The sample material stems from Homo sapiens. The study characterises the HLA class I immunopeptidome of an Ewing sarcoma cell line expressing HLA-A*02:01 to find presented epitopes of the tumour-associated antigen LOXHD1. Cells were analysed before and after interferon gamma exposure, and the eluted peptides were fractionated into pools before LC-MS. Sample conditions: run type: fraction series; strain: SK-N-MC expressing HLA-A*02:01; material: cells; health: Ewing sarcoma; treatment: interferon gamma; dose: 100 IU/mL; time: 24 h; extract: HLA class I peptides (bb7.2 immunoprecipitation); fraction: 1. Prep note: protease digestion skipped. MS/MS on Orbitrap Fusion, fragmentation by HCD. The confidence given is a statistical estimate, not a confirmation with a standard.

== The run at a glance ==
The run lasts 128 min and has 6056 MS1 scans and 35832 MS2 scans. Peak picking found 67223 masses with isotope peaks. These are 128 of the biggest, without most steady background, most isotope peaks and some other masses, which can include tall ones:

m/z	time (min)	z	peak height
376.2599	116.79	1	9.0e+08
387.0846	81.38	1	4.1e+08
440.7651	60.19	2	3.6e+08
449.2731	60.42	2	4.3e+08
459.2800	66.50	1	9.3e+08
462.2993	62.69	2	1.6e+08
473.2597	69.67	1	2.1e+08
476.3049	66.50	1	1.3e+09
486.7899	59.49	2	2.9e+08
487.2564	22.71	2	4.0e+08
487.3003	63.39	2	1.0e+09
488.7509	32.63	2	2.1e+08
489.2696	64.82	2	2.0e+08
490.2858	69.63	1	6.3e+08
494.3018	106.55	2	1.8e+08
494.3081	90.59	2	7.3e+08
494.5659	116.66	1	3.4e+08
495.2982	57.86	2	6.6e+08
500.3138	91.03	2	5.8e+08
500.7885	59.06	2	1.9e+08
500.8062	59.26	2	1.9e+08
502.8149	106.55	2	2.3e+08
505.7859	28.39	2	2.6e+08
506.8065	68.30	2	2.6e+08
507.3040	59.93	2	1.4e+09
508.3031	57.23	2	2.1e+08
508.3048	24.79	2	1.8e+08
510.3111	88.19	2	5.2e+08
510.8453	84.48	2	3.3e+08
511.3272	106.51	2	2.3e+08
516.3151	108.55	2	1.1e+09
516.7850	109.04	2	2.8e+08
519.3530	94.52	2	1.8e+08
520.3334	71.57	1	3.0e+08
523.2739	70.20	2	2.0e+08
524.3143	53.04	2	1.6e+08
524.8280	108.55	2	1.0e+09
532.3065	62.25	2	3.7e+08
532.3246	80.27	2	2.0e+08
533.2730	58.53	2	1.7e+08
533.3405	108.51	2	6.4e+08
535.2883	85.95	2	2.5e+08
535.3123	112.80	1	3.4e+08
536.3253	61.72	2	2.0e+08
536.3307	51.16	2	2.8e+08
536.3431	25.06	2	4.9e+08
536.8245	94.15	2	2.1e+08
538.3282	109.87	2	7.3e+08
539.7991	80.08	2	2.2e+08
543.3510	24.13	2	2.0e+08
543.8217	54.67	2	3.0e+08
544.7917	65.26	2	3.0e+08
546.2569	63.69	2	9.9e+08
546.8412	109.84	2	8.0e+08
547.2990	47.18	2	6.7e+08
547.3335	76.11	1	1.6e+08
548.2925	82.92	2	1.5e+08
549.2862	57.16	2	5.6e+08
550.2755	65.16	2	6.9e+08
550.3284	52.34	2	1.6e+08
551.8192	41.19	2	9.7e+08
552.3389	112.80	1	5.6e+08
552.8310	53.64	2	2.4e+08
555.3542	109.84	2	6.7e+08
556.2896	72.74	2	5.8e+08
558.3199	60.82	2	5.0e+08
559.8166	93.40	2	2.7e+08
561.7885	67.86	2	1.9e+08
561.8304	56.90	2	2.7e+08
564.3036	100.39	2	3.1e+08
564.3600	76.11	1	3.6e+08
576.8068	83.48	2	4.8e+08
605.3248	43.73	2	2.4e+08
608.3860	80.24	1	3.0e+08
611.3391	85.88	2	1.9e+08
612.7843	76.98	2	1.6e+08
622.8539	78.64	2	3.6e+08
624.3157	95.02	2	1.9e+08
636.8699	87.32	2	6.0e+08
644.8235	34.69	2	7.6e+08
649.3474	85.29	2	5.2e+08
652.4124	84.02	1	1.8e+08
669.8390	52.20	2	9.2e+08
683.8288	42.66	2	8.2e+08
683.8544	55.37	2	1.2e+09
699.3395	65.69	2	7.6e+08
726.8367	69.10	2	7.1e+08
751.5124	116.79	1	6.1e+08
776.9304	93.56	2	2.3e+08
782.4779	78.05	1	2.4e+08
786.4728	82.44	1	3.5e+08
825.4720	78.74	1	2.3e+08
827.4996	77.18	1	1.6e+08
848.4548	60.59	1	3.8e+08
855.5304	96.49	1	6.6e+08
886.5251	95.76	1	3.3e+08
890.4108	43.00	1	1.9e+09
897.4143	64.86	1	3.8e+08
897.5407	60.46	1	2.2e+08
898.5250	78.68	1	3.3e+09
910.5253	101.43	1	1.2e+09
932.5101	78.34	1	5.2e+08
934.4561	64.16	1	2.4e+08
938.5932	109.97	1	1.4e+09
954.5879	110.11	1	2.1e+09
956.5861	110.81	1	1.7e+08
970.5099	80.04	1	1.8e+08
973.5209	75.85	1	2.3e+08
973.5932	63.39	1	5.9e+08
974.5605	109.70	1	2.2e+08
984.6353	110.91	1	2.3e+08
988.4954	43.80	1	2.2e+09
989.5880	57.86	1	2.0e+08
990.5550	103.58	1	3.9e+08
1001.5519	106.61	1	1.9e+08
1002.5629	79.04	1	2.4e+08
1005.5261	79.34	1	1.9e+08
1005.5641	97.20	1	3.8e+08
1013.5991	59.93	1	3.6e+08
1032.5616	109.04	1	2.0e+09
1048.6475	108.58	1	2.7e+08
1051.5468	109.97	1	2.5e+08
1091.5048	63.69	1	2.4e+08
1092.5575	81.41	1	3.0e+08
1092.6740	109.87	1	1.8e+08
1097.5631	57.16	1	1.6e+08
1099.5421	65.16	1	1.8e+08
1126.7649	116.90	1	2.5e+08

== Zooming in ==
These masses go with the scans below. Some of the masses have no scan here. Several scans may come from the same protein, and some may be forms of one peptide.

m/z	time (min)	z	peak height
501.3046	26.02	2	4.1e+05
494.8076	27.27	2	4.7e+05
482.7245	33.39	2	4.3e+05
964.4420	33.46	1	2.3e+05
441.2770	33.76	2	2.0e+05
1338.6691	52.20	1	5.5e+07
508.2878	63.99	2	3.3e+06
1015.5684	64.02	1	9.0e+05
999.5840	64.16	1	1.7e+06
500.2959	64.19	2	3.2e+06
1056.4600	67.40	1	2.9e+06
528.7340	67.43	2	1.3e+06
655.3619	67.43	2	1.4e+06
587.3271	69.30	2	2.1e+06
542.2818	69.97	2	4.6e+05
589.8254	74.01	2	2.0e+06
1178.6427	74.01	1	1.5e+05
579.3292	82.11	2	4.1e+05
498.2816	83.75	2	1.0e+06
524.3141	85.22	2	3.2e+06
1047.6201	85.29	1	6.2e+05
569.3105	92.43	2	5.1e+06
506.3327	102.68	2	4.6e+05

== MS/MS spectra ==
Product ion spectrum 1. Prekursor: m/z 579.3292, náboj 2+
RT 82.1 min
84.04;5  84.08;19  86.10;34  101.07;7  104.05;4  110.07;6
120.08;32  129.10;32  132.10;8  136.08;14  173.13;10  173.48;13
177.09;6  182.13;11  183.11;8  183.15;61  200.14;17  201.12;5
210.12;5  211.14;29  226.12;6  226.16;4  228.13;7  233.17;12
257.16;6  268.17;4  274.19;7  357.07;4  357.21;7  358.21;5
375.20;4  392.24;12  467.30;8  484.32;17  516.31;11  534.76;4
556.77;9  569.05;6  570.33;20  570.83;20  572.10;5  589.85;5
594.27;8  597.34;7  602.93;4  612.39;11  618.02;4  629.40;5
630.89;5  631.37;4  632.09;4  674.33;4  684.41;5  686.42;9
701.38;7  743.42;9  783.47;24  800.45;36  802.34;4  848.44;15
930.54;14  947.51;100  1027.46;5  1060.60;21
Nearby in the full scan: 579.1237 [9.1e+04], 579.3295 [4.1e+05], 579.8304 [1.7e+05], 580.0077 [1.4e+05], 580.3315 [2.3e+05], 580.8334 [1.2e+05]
Peptide call: PLFGMQPIRV
Assignment confidence: near certain
Peak labels: [(274.19, "y2"), (484.32, "y4"), (612.39, "y5"), (743.42, "y6"), (800.45, "y7"), (947.51, "y8"), (1060.60, "y9"), (211.14, "b2"), (358.21, "b3"), (674.33, "b6"), (257.16, "y2-NH3"), (467.30, "y4-NH3"), (183.15, "a2"), (226.12, "internal QP"), (84.04, "imm(Q-NH3)"), (86.10, "imm(L/I)"), (101.07, "imm(Q)"), (104.05, "imm(M)"), (120.08, "imm(F)")]

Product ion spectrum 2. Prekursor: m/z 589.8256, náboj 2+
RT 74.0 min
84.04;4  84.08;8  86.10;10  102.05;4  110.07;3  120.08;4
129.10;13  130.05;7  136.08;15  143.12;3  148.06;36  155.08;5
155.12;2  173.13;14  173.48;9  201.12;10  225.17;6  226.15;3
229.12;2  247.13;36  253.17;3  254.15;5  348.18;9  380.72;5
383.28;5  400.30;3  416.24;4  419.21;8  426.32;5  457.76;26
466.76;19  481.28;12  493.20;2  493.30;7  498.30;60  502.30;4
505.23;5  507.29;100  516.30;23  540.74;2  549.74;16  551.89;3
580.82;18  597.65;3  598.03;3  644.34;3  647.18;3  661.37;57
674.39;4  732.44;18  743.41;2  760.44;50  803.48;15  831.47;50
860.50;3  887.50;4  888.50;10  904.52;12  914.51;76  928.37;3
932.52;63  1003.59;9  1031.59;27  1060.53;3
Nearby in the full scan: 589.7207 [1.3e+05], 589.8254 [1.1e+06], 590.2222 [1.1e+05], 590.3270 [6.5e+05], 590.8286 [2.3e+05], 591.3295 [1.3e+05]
Peptide call: RLLDYVATVE
Assignment confidence: near certain
Peak labels: [(148.06, "y1"), (247.13, "y2"), (348.18, "y3"), (419.21, "y4"), (383.28, "b3"), (498.30, "b4"), (661.37, "b5"), (760.44, "b6"), (380.72, "b6++"), (831.47, "b7"), (416.24, "b7++"), (932.52, "b8"), (466.76, "b8++"), (1031.59, "b9"), (516.30, "b9++"), (130.05, "y1-H2O"), (229.12, "y2-H2O"), (253.17, "b2-NH3"), (481.28, "b4-NH3"), (644.34, "b5-NH3"), (743.41, "b6-NH3"), (914.51, "b8-H2O"), (457.76, "b8-H2O++"), (507.29, "b9-H2O++"), (732.44, "a6"), (803.48, "a7"), (904.52, "a8"), (1003.59, "a9"), (580.82, "p-H2O++"), (173.13, "internal TV-CO"), (201.12, "internal TV"), (84.04, "imm(E-H2O)"), (86.10, "imm(L/I)"), (102.05, "imm(E)"), (136.08, "imm(Y)")]

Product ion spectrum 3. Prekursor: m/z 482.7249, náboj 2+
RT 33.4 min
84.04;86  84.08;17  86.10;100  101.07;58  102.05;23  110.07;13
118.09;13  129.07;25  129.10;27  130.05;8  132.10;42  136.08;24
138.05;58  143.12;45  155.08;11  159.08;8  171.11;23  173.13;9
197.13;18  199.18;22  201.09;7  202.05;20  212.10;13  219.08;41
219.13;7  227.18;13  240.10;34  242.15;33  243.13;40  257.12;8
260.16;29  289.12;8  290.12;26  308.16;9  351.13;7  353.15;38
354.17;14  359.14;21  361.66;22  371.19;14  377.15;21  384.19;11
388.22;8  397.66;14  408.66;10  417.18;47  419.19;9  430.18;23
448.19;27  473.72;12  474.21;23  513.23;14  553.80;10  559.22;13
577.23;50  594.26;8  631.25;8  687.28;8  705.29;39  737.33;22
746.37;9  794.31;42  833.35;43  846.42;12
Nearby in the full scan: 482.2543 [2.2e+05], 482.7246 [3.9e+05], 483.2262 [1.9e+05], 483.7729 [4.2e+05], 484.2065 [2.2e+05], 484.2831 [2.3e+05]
Peptide call: AM[Oxidation]ASAEQQL
Assignment confidence: near certain
Peak labels: [(132.10, "y1"), (260.16, "y2"), (388.22, "y3"), (746.37, "y7"), (219.08, "b2"), (290.12, "b3"), (377.15, "b4"), (448.19, "b5"), (577.23, "b6"), (705.29, "b7"), (833.35, "b8"), (242.15, "y2-H2O"), (243.13, "y2-NH3"), (371.19, "y3-NH3"), (155.08, "b2-CH4SO"), (359.14, "b4-H2O"), (384.19, "b5-CH4SO"), (430.18, "b5-H2O"), (513.23, "b6-CH4SO"), (559.22, "b6-H2O"), (687.28, "b7-H2O"), (473.72, "p-H2O++"), (474.21, "p-NH3++"), (84.04, "imm(E-H2O)"), (86.10, "imm(L/I)"), (101.07, "imm(Q)"), (102.05, "imm(E)")]

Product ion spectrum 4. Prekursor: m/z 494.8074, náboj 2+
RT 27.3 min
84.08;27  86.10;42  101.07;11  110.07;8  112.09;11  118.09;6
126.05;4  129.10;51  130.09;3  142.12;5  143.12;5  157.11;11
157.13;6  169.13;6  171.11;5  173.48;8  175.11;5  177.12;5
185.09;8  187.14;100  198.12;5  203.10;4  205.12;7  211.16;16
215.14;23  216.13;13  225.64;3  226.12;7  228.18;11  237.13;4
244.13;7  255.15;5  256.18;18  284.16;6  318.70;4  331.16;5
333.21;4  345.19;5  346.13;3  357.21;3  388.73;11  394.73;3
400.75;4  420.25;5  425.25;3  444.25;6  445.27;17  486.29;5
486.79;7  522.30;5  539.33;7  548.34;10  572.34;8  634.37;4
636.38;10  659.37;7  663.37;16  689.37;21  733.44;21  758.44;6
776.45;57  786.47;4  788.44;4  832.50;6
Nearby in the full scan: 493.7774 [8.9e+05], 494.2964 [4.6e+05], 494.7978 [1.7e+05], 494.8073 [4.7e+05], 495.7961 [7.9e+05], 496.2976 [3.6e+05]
Peptide call: RVPPPPRAV
Assignment confidence: very likely
Peak labels: [(118.09, "y1"), (539.33, "y5"), (636.38, "y6"), (318.70, "y6++"), (733.44, "y7"), (832.50, "y8"), (256.18, "b2"), (225.64, "b4++"), (400.75, "b7++"), (171.11, "y2-H2O"), (425.25, "y4-NH3"), (522.30, "y5-NH3"), (228.18, "a2"), (486.29, "p-NH3++"), (112.09, "imm(R-NH3)")]
Probable second peptide in the scan: TIIDKSKSV, charge 2, m/z 495.80; its peaks: y2 205.12, b2 215.14, y3 333.21, y4 420.25, y5 548.34, y6 663.37, y7 776.45, b7 786.47

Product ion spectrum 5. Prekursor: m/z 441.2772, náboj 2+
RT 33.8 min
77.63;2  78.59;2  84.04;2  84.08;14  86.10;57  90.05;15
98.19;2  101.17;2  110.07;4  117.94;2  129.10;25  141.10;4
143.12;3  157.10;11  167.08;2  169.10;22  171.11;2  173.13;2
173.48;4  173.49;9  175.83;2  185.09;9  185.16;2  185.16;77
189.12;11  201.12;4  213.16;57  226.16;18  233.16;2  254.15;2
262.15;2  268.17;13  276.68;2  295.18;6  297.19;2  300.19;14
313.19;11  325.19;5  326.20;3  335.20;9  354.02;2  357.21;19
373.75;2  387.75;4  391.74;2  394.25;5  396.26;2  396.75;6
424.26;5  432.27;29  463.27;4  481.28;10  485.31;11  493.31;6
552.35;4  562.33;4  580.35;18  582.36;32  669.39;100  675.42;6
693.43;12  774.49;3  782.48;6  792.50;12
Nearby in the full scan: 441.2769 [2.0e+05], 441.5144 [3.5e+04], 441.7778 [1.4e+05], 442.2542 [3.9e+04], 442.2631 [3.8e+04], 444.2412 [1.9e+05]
Peptide call: VLSPKPAVA
Assignment confidence: near certain
Peak labels: [(90.05, "y1"), (189.12, "y2"), (357.21, "y4"), (485.31, "y5"), (582.36, "y6"), (669.39, "y7"), (335.20, "y7++"), (782.48, "y8"), (391.74, "y8++"), (213.16, "b2"), (300.19, "b3"), (693.43, "b7"), (792.50, "b8"), (396.75, "b8++"), (171.11, "y2-H2O"), (326.20, "y7-H2O++"), (675.42, "b7-H2O"), (774.49, "b8-H2O"), (387.75, "b8-H2O++"), (185.16, "a2"), (432.27, "p-H2O++"), (141.10, "internal PA-CO"), (157.10, "internal SP-CO"), (167.08, "internal SP-H2O"), (169.10, "internal PA"), (173.13, "internal LS-CO"), (185.09, "internal SP"), (201.12, "internal LS"), (226.16, "internal PK"), (268.17, "internal PAV"), (295.18, "internal SPK-H2O"), (297.19, "internal KPA"), (313.19, "internal SPK"), (394.25, "internal PKPA"), (396.26, "internal KPAV"), (493.31, "internal PKPAV"), (84.08, "imm(K-NH3)"), (86.10, "imm(L/I)")]

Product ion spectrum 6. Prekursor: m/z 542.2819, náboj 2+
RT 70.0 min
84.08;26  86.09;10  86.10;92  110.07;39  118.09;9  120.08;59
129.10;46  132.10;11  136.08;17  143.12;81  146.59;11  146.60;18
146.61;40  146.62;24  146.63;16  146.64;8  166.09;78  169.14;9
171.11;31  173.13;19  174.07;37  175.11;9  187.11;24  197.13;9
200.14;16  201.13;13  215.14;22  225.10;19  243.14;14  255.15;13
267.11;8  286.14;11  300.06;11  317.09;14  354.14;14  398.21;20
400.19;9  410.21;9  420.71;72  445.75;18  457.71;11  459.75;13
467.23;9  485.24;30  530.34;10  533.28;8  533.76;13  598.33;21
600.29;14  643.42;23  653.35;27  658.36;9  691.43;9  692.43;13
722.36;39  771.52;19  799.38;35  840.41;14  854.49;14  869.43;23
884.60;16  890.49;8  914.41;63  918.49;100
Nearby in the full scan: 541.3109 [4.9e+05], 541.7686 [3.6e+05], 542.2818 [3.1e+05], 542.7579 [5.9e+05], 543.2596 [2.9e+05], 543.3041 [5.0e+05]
Peptide call: KIFEM[Oxidation]GPVF
Assignment confidence: very likely
Peak labels: [(166.09, "y1"), (722.36, "b6"), (410.21, "b7++"), (918.49, "b8"), (459.75, "b8++"), (658.36, "b6-CH4SO"), (854.49, "b8-CH4SO"), (890.49, "a8"), (84.08, "imm(K-NH3)"), (86.10, "imm(L/I)"), (120.08, "imm(F)")]

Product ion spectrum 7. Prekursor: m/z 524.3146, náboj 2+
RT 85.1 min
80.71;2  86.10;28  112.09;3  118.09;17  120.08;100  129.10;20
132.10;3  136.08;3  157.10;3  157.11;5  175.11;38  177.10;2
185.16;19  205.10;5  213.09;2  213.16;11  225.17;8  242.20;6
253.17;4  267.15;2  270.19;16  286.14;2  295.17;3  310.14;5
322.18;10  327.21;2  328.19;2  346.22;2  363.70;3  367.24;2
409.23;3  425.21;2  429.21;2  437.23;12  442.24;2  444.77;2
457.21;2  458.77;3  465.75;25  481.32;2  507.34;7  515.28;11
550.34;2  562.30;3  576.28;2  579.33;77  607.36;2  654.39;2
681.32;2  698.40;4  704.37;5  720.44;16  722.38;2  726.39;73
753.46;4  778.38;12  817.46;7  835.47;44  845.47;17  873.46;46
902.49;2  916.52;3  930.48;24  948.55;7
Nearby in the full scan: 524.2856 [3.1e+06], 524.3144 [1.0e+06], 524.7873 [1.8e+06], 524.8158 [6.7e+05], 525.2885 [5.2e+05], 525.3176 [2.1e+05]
Peptide call: VLDGLRVYL
Assignment confidence: near certain
Peak labels: [(132.10, "y1"), (295.17, "y2"), (550.34, "y4"), (720.44, "y6"), (835.47, "y7"), (948.55, "y8"), (213.16, "b2"), (328.19, "b3"), (654.39, "b6"), (753.46, "b7"), (916.52, "b8"), (458.77, "b8++"), (817.46, "y7-H2O"), (409.23, "y7-H2O++"), (185.16, "a2"), (286.14, "internal LDG"), (327.21, "internal GLR"), (442.24, "internal DGLR"), (86.10, "imm(L/I)"), (112.09, "imm(R-NH3)"), (136.08, "imm(Y)")]
Probable second peptide in the scan: RLPPDFFGV, charge 2, m/z 524.29; its peaks: y1 118.09, y2 175.11, b2 270.19, y3 322.18, b3 367.24, b5 579.33, y6 681.32, b6 726.39, y7 778.38, b7 873.46, b8 930.48

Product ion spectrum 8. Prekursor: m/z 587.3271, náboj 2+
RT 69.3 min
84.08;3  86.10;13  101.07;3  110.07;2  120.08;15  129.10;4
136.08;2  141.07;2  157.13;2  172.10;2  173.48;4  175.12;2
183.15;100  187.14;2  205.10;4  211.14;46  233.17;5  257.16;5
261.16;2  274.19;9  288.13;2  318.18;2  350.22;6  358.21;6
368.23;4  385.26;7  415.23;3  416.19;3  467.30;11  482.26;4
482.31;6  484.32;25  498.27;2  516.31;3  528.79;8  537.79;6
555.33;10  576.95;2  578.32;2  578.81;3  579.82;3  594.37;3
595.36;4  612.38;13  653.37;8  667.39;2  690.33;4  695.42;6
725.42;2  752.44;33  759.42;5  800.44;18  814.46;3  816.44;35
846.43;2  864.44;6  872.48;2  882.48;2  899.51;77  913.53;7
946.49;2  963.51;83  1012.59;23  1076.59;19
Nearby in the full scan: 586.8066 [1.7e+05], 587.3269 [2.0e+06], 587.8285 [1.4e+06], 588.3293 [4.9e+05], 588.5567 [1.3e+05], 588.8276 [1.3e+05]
Compared with scan 1, the neutral mass is about 16.00 Da heavier. The peaks in common include that scan's b2, b3, y2, y4 and y5. Shifted by that mass: scan 1's b6 to 690.33, y6 to 759.42, y7 to 816.44, y8 to 963.51, y9 to 1076.59.
Peptide call: PLFGM[Oxidation]QPIRV
Assignment confidence: near certain
Peak labels: [(274.19, "y2"), (484.32, "y4"), (612.38, "y5"), (759.42, "y6"), (816.44, "y7"), (963.51, "y8"), (482.26, "y8++"), (1076.59, "y9"), (211.14, "b2"), (358.21, "b3"), (415.23, "b4"), (690.33, "b6"), (528.79, "b9++"), (257.16, "y2-NH3"), (467.30, "y4-NH3"), (595.36, "y5-NH3"), (695.42, "y6-CH4SO"), (752.44, "y7-CH4SO"), (899.51, "y8-CH4SO"), (1012.59, "y9-CH4SO"), (498.27, "b5-CH4SO"), (183.15, "a2"), (555.33, "p-CH4SO++"), (578.32, "p-H2O++"), (578.81, "p-NH3++"), (205.10, "internal FG"), (233.17, "internal LF-CO"), (261.16, "internal LF"), (318.18, "internal LFG"), (86.10, "imm(L/I)"), (101.07, "imm(Q)"), (120.08, "imm(F)")]

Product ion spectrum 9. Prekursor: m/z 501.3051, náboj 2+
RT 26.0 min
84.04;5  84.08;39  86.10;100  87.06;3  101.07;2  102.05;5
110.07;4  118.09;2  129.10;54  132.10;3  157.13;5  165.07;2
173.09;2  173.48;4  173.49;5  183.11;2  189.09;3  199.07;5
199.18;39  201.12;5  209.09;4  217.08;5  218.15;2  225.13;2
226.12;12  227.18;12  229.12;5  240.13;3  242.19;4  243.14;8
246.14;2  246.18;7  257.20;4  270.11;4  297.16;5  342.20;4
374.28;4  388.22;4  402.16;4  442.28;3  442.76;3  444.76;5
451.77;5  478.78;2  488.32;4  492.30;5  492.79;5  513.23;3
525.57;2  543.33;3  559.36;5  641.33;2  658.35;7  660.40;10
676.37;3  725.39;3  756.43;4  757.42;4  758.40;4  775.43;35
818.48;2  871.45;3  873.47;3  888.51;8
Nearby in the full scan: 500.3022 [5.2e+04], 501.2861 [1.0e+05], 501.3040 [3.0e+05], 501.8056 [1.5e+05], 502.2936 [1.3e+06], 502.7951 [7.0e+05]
Peptide call: LLDTANKKV
Assignment confidence: near certain
Peak labels: [(118.09, "y1"), (246.18, "y2"), (374.28, "y3"), (488.32, "y4"), (559.36, "y5"), (660.40, "y6"), (775.43, "y7"), (388.22, "y7++"), (888.51, "y8"), (444.76, "y8++"), (227.18, "b2"), (342.20, "b3"), (756.43, "b7"), (442.76, "b8++"), (757.42, "y7-H2O"), (758.40, "y7-NH3"), (199.18, "a2"), (492.30, "p-H2O++"), (492.79, "p-NH3++"), (173.09, "internal TA"), (189.09, "internal DT-CO"), (199.07, "internal DT-H2O"), (201.12, "internal LD-CO"), (217.08, "internal DT"), (229.12, "internal LD"), (243.14, "internal NK"), (257.20, "internal KK"), (402.16, "internal DTAN"), (442.28, "internal ANKK"), (84.08, "imm(K-NH3)"), (86.10, "imm(L/I)"), (87.06, "imm(N)")]

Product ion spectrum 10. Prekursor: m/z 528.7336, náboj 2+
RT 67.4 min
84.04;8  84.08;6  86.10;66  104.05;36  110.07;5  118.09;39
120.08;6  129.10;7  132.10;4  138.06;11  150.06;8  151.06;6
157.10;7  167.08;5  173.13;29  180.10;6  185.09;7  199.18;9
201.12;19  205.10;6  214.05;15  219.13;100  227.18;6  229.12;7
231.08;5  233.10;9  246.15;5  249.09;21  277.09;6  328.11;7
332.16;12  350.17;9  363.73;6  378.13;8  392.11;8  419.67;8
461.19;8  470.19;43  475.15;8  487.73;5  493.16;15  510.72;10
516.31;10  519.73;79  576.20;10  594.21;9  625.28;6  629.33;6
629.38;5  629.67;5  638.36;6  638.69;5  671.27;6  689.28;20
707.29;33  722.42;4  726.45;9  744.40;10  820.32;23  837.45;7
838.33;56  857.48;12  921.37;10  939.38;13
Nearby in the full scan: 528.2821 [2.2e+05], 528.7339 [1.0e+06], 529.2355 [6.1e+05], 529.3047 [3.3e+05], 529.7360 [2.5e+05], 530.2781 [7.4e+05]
Peptide call: TM[Oxidation]EDTLMTV
Assignment confidence: near certain
Peak labels: [(118.09, "y1"), (219.13, "y2"), (350.17, "y3"), (249.09, "b2"), (378.13, "b3"), (493.16, "b4"), (594.21, "b5"), (707.29, "b6"), (838.33, "b7"), (939.38, "b8"), (201.12, "y2-H2O"), (332.16, "y3-H2O"), (185.09, "b2-CH4SO"), (231.08, "b2-H2O"), (475.15, "b4-H2O"), (576.20, "b5-H2O"), (689.28, "b6-H2O"), (820.32, "b7-H2O"), (921.37, "b8-H2O"), (519.73, "p-H2O++"), (205.10, "internal MT-CO"), (233.10, "internal MT"), (277.09, "internal M[Oxidation]E"), (392.11, "internal M[Oxidation]ED"), (84.04, "imm(E-H2O)"), (86.10, "imm(L/I)"), (104.05, "imm(M)")]

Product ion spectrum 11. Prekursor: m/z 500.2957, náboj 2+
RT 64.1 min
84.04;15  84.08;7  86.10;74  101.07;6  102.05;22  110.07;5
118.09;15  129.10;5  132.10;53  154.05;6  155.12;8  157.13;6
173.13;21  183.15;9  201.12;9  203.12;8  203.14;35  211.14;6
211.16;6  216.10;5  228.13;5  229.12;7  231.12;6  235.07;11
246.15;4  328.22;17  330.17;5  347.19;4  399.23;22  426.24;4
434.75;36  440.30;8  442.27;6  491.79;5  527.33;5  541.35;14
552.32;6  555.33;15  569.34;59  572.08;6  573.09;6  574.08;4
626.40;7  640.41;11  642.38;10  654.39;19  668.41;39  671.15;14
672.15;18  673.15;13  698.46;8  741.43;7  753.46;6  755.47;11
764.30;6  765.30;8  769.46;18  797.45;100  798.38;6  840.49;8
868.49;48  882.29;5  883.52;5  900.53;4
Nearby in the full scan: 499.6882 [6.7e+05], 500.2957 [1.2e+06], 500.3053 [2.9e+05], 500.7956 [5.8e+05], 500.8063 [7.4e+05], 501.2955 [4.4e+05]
Peptide call: RVLAEVEAL
Assignment confidence: very likely
Other candidates: ALRVDIEAL (long shot)
Peak labels for the first candidate: [(132.10, "y1"), (203.14, "y2"), (440.30, "b4"), (569.34, "b5"), (668.41, "b6"), (797.45, "b7"), (399.23, "b7++"), (868.49, "b8"), (434.75, "b8++"), (552.32, "b5-NH3"), (541.35, "a5"), (640.41, "a6"), (769.46, "a7"), (840.49, "a8"), (201.12, "internal EV-CO"), (229.12, "internal EV"), (84.04, "imm(E-H2O)"), (86.10, "imm(L/I)"), (102.05, "imm(E)")]

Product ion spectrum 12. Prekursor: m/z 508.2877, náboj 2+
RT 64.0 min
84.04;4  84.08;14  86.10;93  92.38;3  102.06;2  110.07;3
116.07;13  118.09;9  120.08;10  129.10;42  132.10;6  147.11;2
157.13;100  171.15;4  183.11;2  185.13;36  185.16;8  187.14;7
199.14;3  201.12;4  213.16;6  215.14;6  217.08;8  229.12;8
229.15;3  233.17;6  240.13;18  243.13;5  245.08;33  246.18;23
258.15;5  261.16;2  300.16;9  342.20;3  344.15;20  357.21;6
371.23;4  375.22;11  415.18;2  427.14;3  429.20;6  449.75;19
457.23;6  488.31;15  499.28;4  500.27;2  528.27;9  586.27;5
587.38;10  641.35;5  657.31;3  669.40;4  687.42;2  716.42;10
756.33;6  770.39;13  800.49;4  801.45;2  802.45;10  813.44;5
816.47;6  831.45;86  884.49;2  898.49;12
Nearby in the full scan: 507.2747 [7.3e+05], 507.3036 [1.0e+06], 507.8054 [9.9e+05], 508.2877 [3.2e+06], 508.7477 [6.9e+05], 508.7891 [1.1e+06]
Peptide call: AIDEVLEKV
Assignment confidence: near certain
Peak labels: [(118.09, "y1"), (246.18, "y2"), (375.22, "y3"), (488.31, "y4"), (587.38, "y5"), (716.42, "y6"), (831.45, "y7"), (185.13, "b2"), (300.16, "b3"), (429.20, "b4"), (528.27, "b5"), (641.35, "b6"), (770.39, "b7"), (898.49, "b8"), (449.75, "b8++"), (229.15, "y2-NH3"), (357.21, "y3-H2O"), (813.44, "y7-H2O"), (157.13, "a2"), (500.27, "a5"), (499.28, "p-H2O++"), (185.16, "internal VL-CO"), (201.12, "internal ID-CO"), (213.16, "internal VL"), (215.14, "internal LE-CO"), (217.08, "internal DE-CO"), (229.12, "internal ID"), (240.13, "internal EK-H2O"), (243.13, "internal LE"), (245.08, "internal DE"), (258.15, "internal EK"), (342.20, "internal EVL"), (344.15, "internal DEV"), (371.23, "internal LEK"), (457.23, "internal IDEV"), (84.04, "imm(E-H2O)"), (84.08, "imm(K-NH3)"), (86.10, "imm(L/I)"), (102.06, "imm(E)")]

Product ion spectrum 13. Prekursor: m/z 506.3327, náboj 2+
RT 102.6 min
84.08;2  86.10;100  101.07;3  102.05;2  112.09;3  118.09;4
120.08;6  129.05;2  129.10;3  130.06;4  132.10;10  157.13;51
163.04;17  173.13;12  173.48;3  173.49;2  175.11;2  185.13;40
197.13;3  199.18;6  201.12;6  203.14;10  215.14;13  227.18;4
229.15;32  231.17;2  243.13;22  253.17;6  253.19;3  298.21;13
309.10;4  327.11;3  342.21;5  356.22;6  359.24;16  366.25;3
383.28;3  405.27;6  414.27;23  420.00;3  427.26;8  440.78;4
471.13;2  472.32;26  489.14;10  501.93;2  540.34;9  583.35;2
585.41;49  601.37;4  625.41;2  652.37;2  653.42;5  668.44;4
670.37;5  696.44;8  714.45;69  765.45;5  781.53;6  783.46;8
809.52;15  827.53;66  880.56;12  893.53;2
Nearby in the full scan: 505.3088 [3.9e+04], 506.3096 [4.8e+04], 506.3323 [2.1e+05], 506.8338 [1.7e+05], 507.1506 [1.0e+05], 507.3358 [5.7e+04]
Peptide call: ALLELLRAI
Assignment confidence: near certain
Peak labels: [(132.10, "y1"), (203.14, "y2"), (359.24, "y3"), (472.32, "y4"), (585.41, "y5"), (714.45, "y6"), (827.53, "y7"), (414.27, "y7++"), (185.13, "b2"), (298.21, "b3"), (427.26, "b4"), (540.34, "b5"), (653.42, "b6"), (809.52, "b7"), (405.27, "b7++"), (880.56, "b8"), (440.78, "b8++"), (342.21, "y3-NH3"), (696.44, "y6-H2O"), (157.13, "a2"), (781.53, "a7"), (199.18, "internal LL-CO"), (215.14, "internal LE-CO"), (227.18, "internal LL"), (243.13, "internal LE"), (356.22, "internal LLE"), (383.28, "internal LLR"), (86.10, "imm(L/I)"), (102.05, "imm(E)"), (112.09, "imm(R-NH3)")]

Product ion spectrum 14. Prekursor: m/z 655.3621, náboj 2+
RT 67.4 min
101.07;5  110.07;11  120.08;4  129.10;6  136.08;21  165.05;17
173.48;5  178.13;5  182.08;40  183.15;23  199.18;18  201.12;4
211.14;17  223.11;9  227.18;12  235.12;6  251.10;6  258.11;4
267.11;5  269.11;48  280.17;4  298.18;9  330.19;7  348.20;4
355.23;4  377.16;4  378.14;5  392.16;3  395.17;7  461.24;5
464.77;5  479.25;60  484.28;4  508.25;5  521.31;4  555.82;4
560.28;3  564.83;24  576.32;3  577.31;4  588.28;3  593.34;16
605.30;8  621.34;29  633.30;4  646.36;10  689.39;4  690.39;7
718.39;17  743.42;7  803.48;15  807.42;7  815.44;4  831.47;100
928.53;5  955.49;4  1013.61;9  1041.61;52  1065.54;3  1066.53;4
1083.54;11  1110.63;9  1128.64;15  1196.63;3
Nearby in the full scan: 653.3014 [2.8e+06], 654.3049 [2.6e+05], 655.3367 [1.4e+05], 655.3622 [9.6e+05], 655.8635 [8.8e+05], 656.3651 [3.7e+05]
Peptide call: ILQEHPIPLSY
Assignment confidence: near certain
Peak labels: [(182.08, "y1"), (269.11, "y2"), (479.25, "y4"), (689.39, "y6"), (955.49, "y8"), (1083.54, "y9"), (1196.63, "y10"), (227.18, "b2"), (355.23, "b3"), (484.28, "b4"), (621.34, "b5"), (718.39, "b6"), (831.47, "b7"), (928.53, "b8"), (464.77, "b8++"), (1041.61, "b9"), (521.31, "b9++"), (1128.64, "b10"), (564.83, "b10++"), (251.10, "y2-H2O"), (461.24, "y4-H2O"), (1065.54, "y9-H2O"), (1066.53, "y9-NH3"), (1110.63, "b10-H2O"), (555.82, "b10-H2O++"), (199.18, "a2"), (593.34, "a5"), (690.39, "a6"), (803.48, "a7"), (1013.61, "a9"), (646.36, "p-H2O++"), (183.15, "internal PI-CO"), (201.12, "internal LS"), (211.14, "internal PI"), (235.12, "internal HP"), (258.11, "internal QE"), (267.11, "internal EH"), (280.17, "internal PLS-H2O"), (298.18, "internal PLS"), (348.20, "internal HPI"), (377.16, "internal QEH-H2O"), (395.17, "internal QEH"), (508.25, "internal LQEH"), (101.07, "imm(Q)"), (110.07, "imm(H)"), (136.08, "imm(Y)")]

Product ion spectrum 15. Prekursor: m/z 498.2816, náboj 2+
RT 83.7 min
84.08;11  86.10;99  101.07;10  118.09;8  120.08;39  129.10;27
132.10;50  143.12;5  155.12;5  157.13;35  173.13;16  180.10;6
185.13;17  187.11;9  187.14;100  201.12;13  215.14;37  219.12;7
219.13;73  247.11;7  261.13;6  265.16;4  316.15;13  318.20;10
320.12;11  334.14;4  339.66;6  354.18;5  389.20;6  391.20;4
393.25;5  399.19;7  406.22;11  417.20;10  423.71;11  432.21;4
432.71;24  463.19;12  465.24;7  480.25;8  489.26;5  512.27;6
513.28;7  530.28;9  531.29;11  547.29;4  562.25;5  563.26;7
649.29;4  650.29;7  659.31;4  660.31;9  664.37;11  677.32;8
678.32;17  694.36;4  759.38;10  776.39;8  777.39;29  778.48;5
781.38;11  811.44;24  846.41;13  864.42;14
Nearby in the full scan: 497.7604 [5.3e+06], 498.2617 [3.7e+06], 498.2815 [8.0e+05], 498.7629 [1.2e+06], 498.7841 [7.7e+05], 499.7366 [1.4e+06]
Peptide call: ALFGDVKFV
Assignment confidence: very likely
Other candidates: ALFGLQFTV (long shot)
Peak labels for the first candidate: [(118.09, "y1"), (265.16, "y2"), (393.25, "y3"), (664.37, "y6"), (811.44, "y7"), (406.22, "y7++"), (185.13, "b2"), (157.13, "a2"), (320.12, "internal FGD"), (84.08, "imm(K-NH3)"), (86.10, "imm(L/I)"), (120.08, "imm(F)")]
Probable second peptide in the scan: TLSDIM[Oxidation]VSL, charge 2, m/z 497.76; its peaks: y1 132.10, b2 215.14, y2 219.13, y3 318.20, b4 417.20, y4 465.24, b5 530.28, b6 677.32, b7 776.39

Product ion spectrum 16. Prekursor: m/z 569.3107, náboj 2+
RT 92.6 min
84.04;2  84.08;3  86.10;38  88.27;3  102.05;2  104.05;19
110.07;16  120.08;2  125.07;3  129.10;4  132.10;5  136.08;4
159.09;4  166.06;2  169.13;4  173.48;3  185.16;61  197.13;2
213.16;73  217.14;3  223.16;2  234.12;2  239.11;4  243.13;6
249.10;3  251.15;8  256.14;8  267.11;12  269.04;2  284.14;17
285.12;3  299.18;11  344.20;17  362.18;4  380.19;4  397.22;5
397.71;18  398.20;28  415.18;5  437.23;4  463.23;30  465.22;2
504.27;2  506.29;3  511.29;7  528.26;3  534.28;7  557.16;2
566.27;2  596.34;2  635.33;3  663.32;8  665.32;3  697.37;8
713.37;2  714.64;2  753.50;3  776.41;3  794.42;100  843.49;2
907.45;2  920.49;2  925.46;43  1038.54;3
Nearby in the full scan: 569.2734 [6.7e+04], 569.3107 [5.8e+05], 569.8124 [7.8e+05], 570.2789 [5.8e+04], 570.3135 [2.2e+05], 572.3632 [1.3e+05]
Peptide call: VLMPWIHEL
Assignment confidence: near certain
Peak labels: [(132.10, "y1"), (398.20, "y3"), (511.29, "y4"), (256.14, "y4++"), (697.37, "y5"), (794.42, "y6"), (397.71, "y6++"), (925.46, "y7"), (463.23, "y7++"), (1038.54, "y8"), (213.16, "b2"), (344.20, "b3"), (243.13, "y2-H2O"), (380.19, "y3-H2O"), (776.41, "y6-H2O"), (907.45, "y7-H2O"), (185.16, "a2"), (223.16, "internal IH-CO"), (239.11, "internal HE-CO"), (249.10, "internal HE-H2O"), (251.15, "internal IH"), (267.11, "internal HE"), (284.14, "internal PW"), (397.22, "internal PWI"), (415.18, "internal MPW"), (437.23, "internal WIH"), (528.26, "internal LMPW"), (534.28, "internal PWIH"), (566.27, "internal WIHE"), (663.32, "internal PWIHE"), (84.04, "imm(E-H2O)"), (86.10, "imm(L/I)"), (102.05, "imm(E)"), (104.05, "imm(M)"), (110.07, "imm(H)"), (159.09, "imm(W)")]

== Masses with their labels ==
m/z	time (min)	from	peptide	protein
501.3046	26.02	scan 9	LLDTANKKV	ASNS
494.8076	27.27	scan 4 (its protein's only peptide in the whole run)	RVPPPPRAV	RALYL (rests on one peptide)
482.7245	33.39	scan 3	AM[Oxidation]ASAEQQL	BIRC6
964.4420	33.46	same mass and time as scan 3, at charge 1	AM[Oxidation]ASAEQQL	BIRC6
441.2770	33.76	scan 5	VLSPKPAVA	ZC3H14
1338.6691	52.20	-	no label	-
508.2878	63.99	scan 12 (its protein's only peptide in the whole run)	AIDEVLEKV	DDX60L (rests on one peptide)
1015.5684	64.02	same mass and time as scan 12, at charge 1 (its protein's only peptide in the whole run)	AIDEVLEKV	DDX60L (rests on one peptide)
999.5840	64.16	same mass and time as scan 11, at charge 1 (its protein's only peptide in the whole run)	RVLAEVEAL	EGLN2 (rests on one peptide)
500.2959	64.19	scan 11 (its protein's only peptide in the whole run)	RVLAEVEAL	EGLN2 (rests on one peptide)
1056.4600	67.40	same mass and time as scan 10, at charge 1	TM[Oxidation]EDTLMTV	ARFIP2
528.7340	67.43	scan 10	TM[Oxidation]EDTLMTV	ARFIP2
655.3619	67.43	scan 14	ILQEHPIPLSY	NLRP1
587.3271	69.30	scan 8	PLFGM[Oxidation]QPIRV	ASNS
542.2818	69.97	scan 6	KIFEM[Oxidation]GPVF	MT-CO2
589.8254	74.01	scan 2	RLLDYVATVE	BIRC6
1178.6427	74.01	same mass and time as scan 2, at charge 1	RLLDYVATVE	BIRC6
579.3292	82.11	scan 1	PLFGMQPIRV	ASNS
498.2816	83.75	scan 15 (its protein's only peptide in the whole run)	ALFGDVKFV	UPP1 (rests on one peptide)
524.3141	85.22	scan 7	VLDGLRVYL	SBF1
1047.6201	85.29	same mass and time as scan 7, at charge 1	VLDGLRVYL	SBF1
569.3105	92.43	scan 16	VLMPWIHEL	NLRP1
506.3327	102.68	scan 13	ALLELLRAI	BIRC6

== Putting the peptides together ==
- Scans 1, 8 and 9: 2 peptides of Asparagine synthetase [glutamine-hydrolyzing] (ASNS, P08243). These scans cover residues 55-64 and 125-133 of its 561 residues.
- Scans 2, 3 and 13: 3 peptides of Dual E2 ubiquitin-conjugating enzyme/E3 ubiquitin-protein ligase BIRC6 (BIRC6, Q9NR09). These scans cover residues 1623-1631, 2177-2186 and 4394-4402 of its 4857 residues.
- Scans 14 and 16: 2 peptides of NACHT, LRR and PYD domains-containing protein 1 (NLRP1, Q9C000). These scans cover residues 116-124 and 609-619 of its 1473 residues.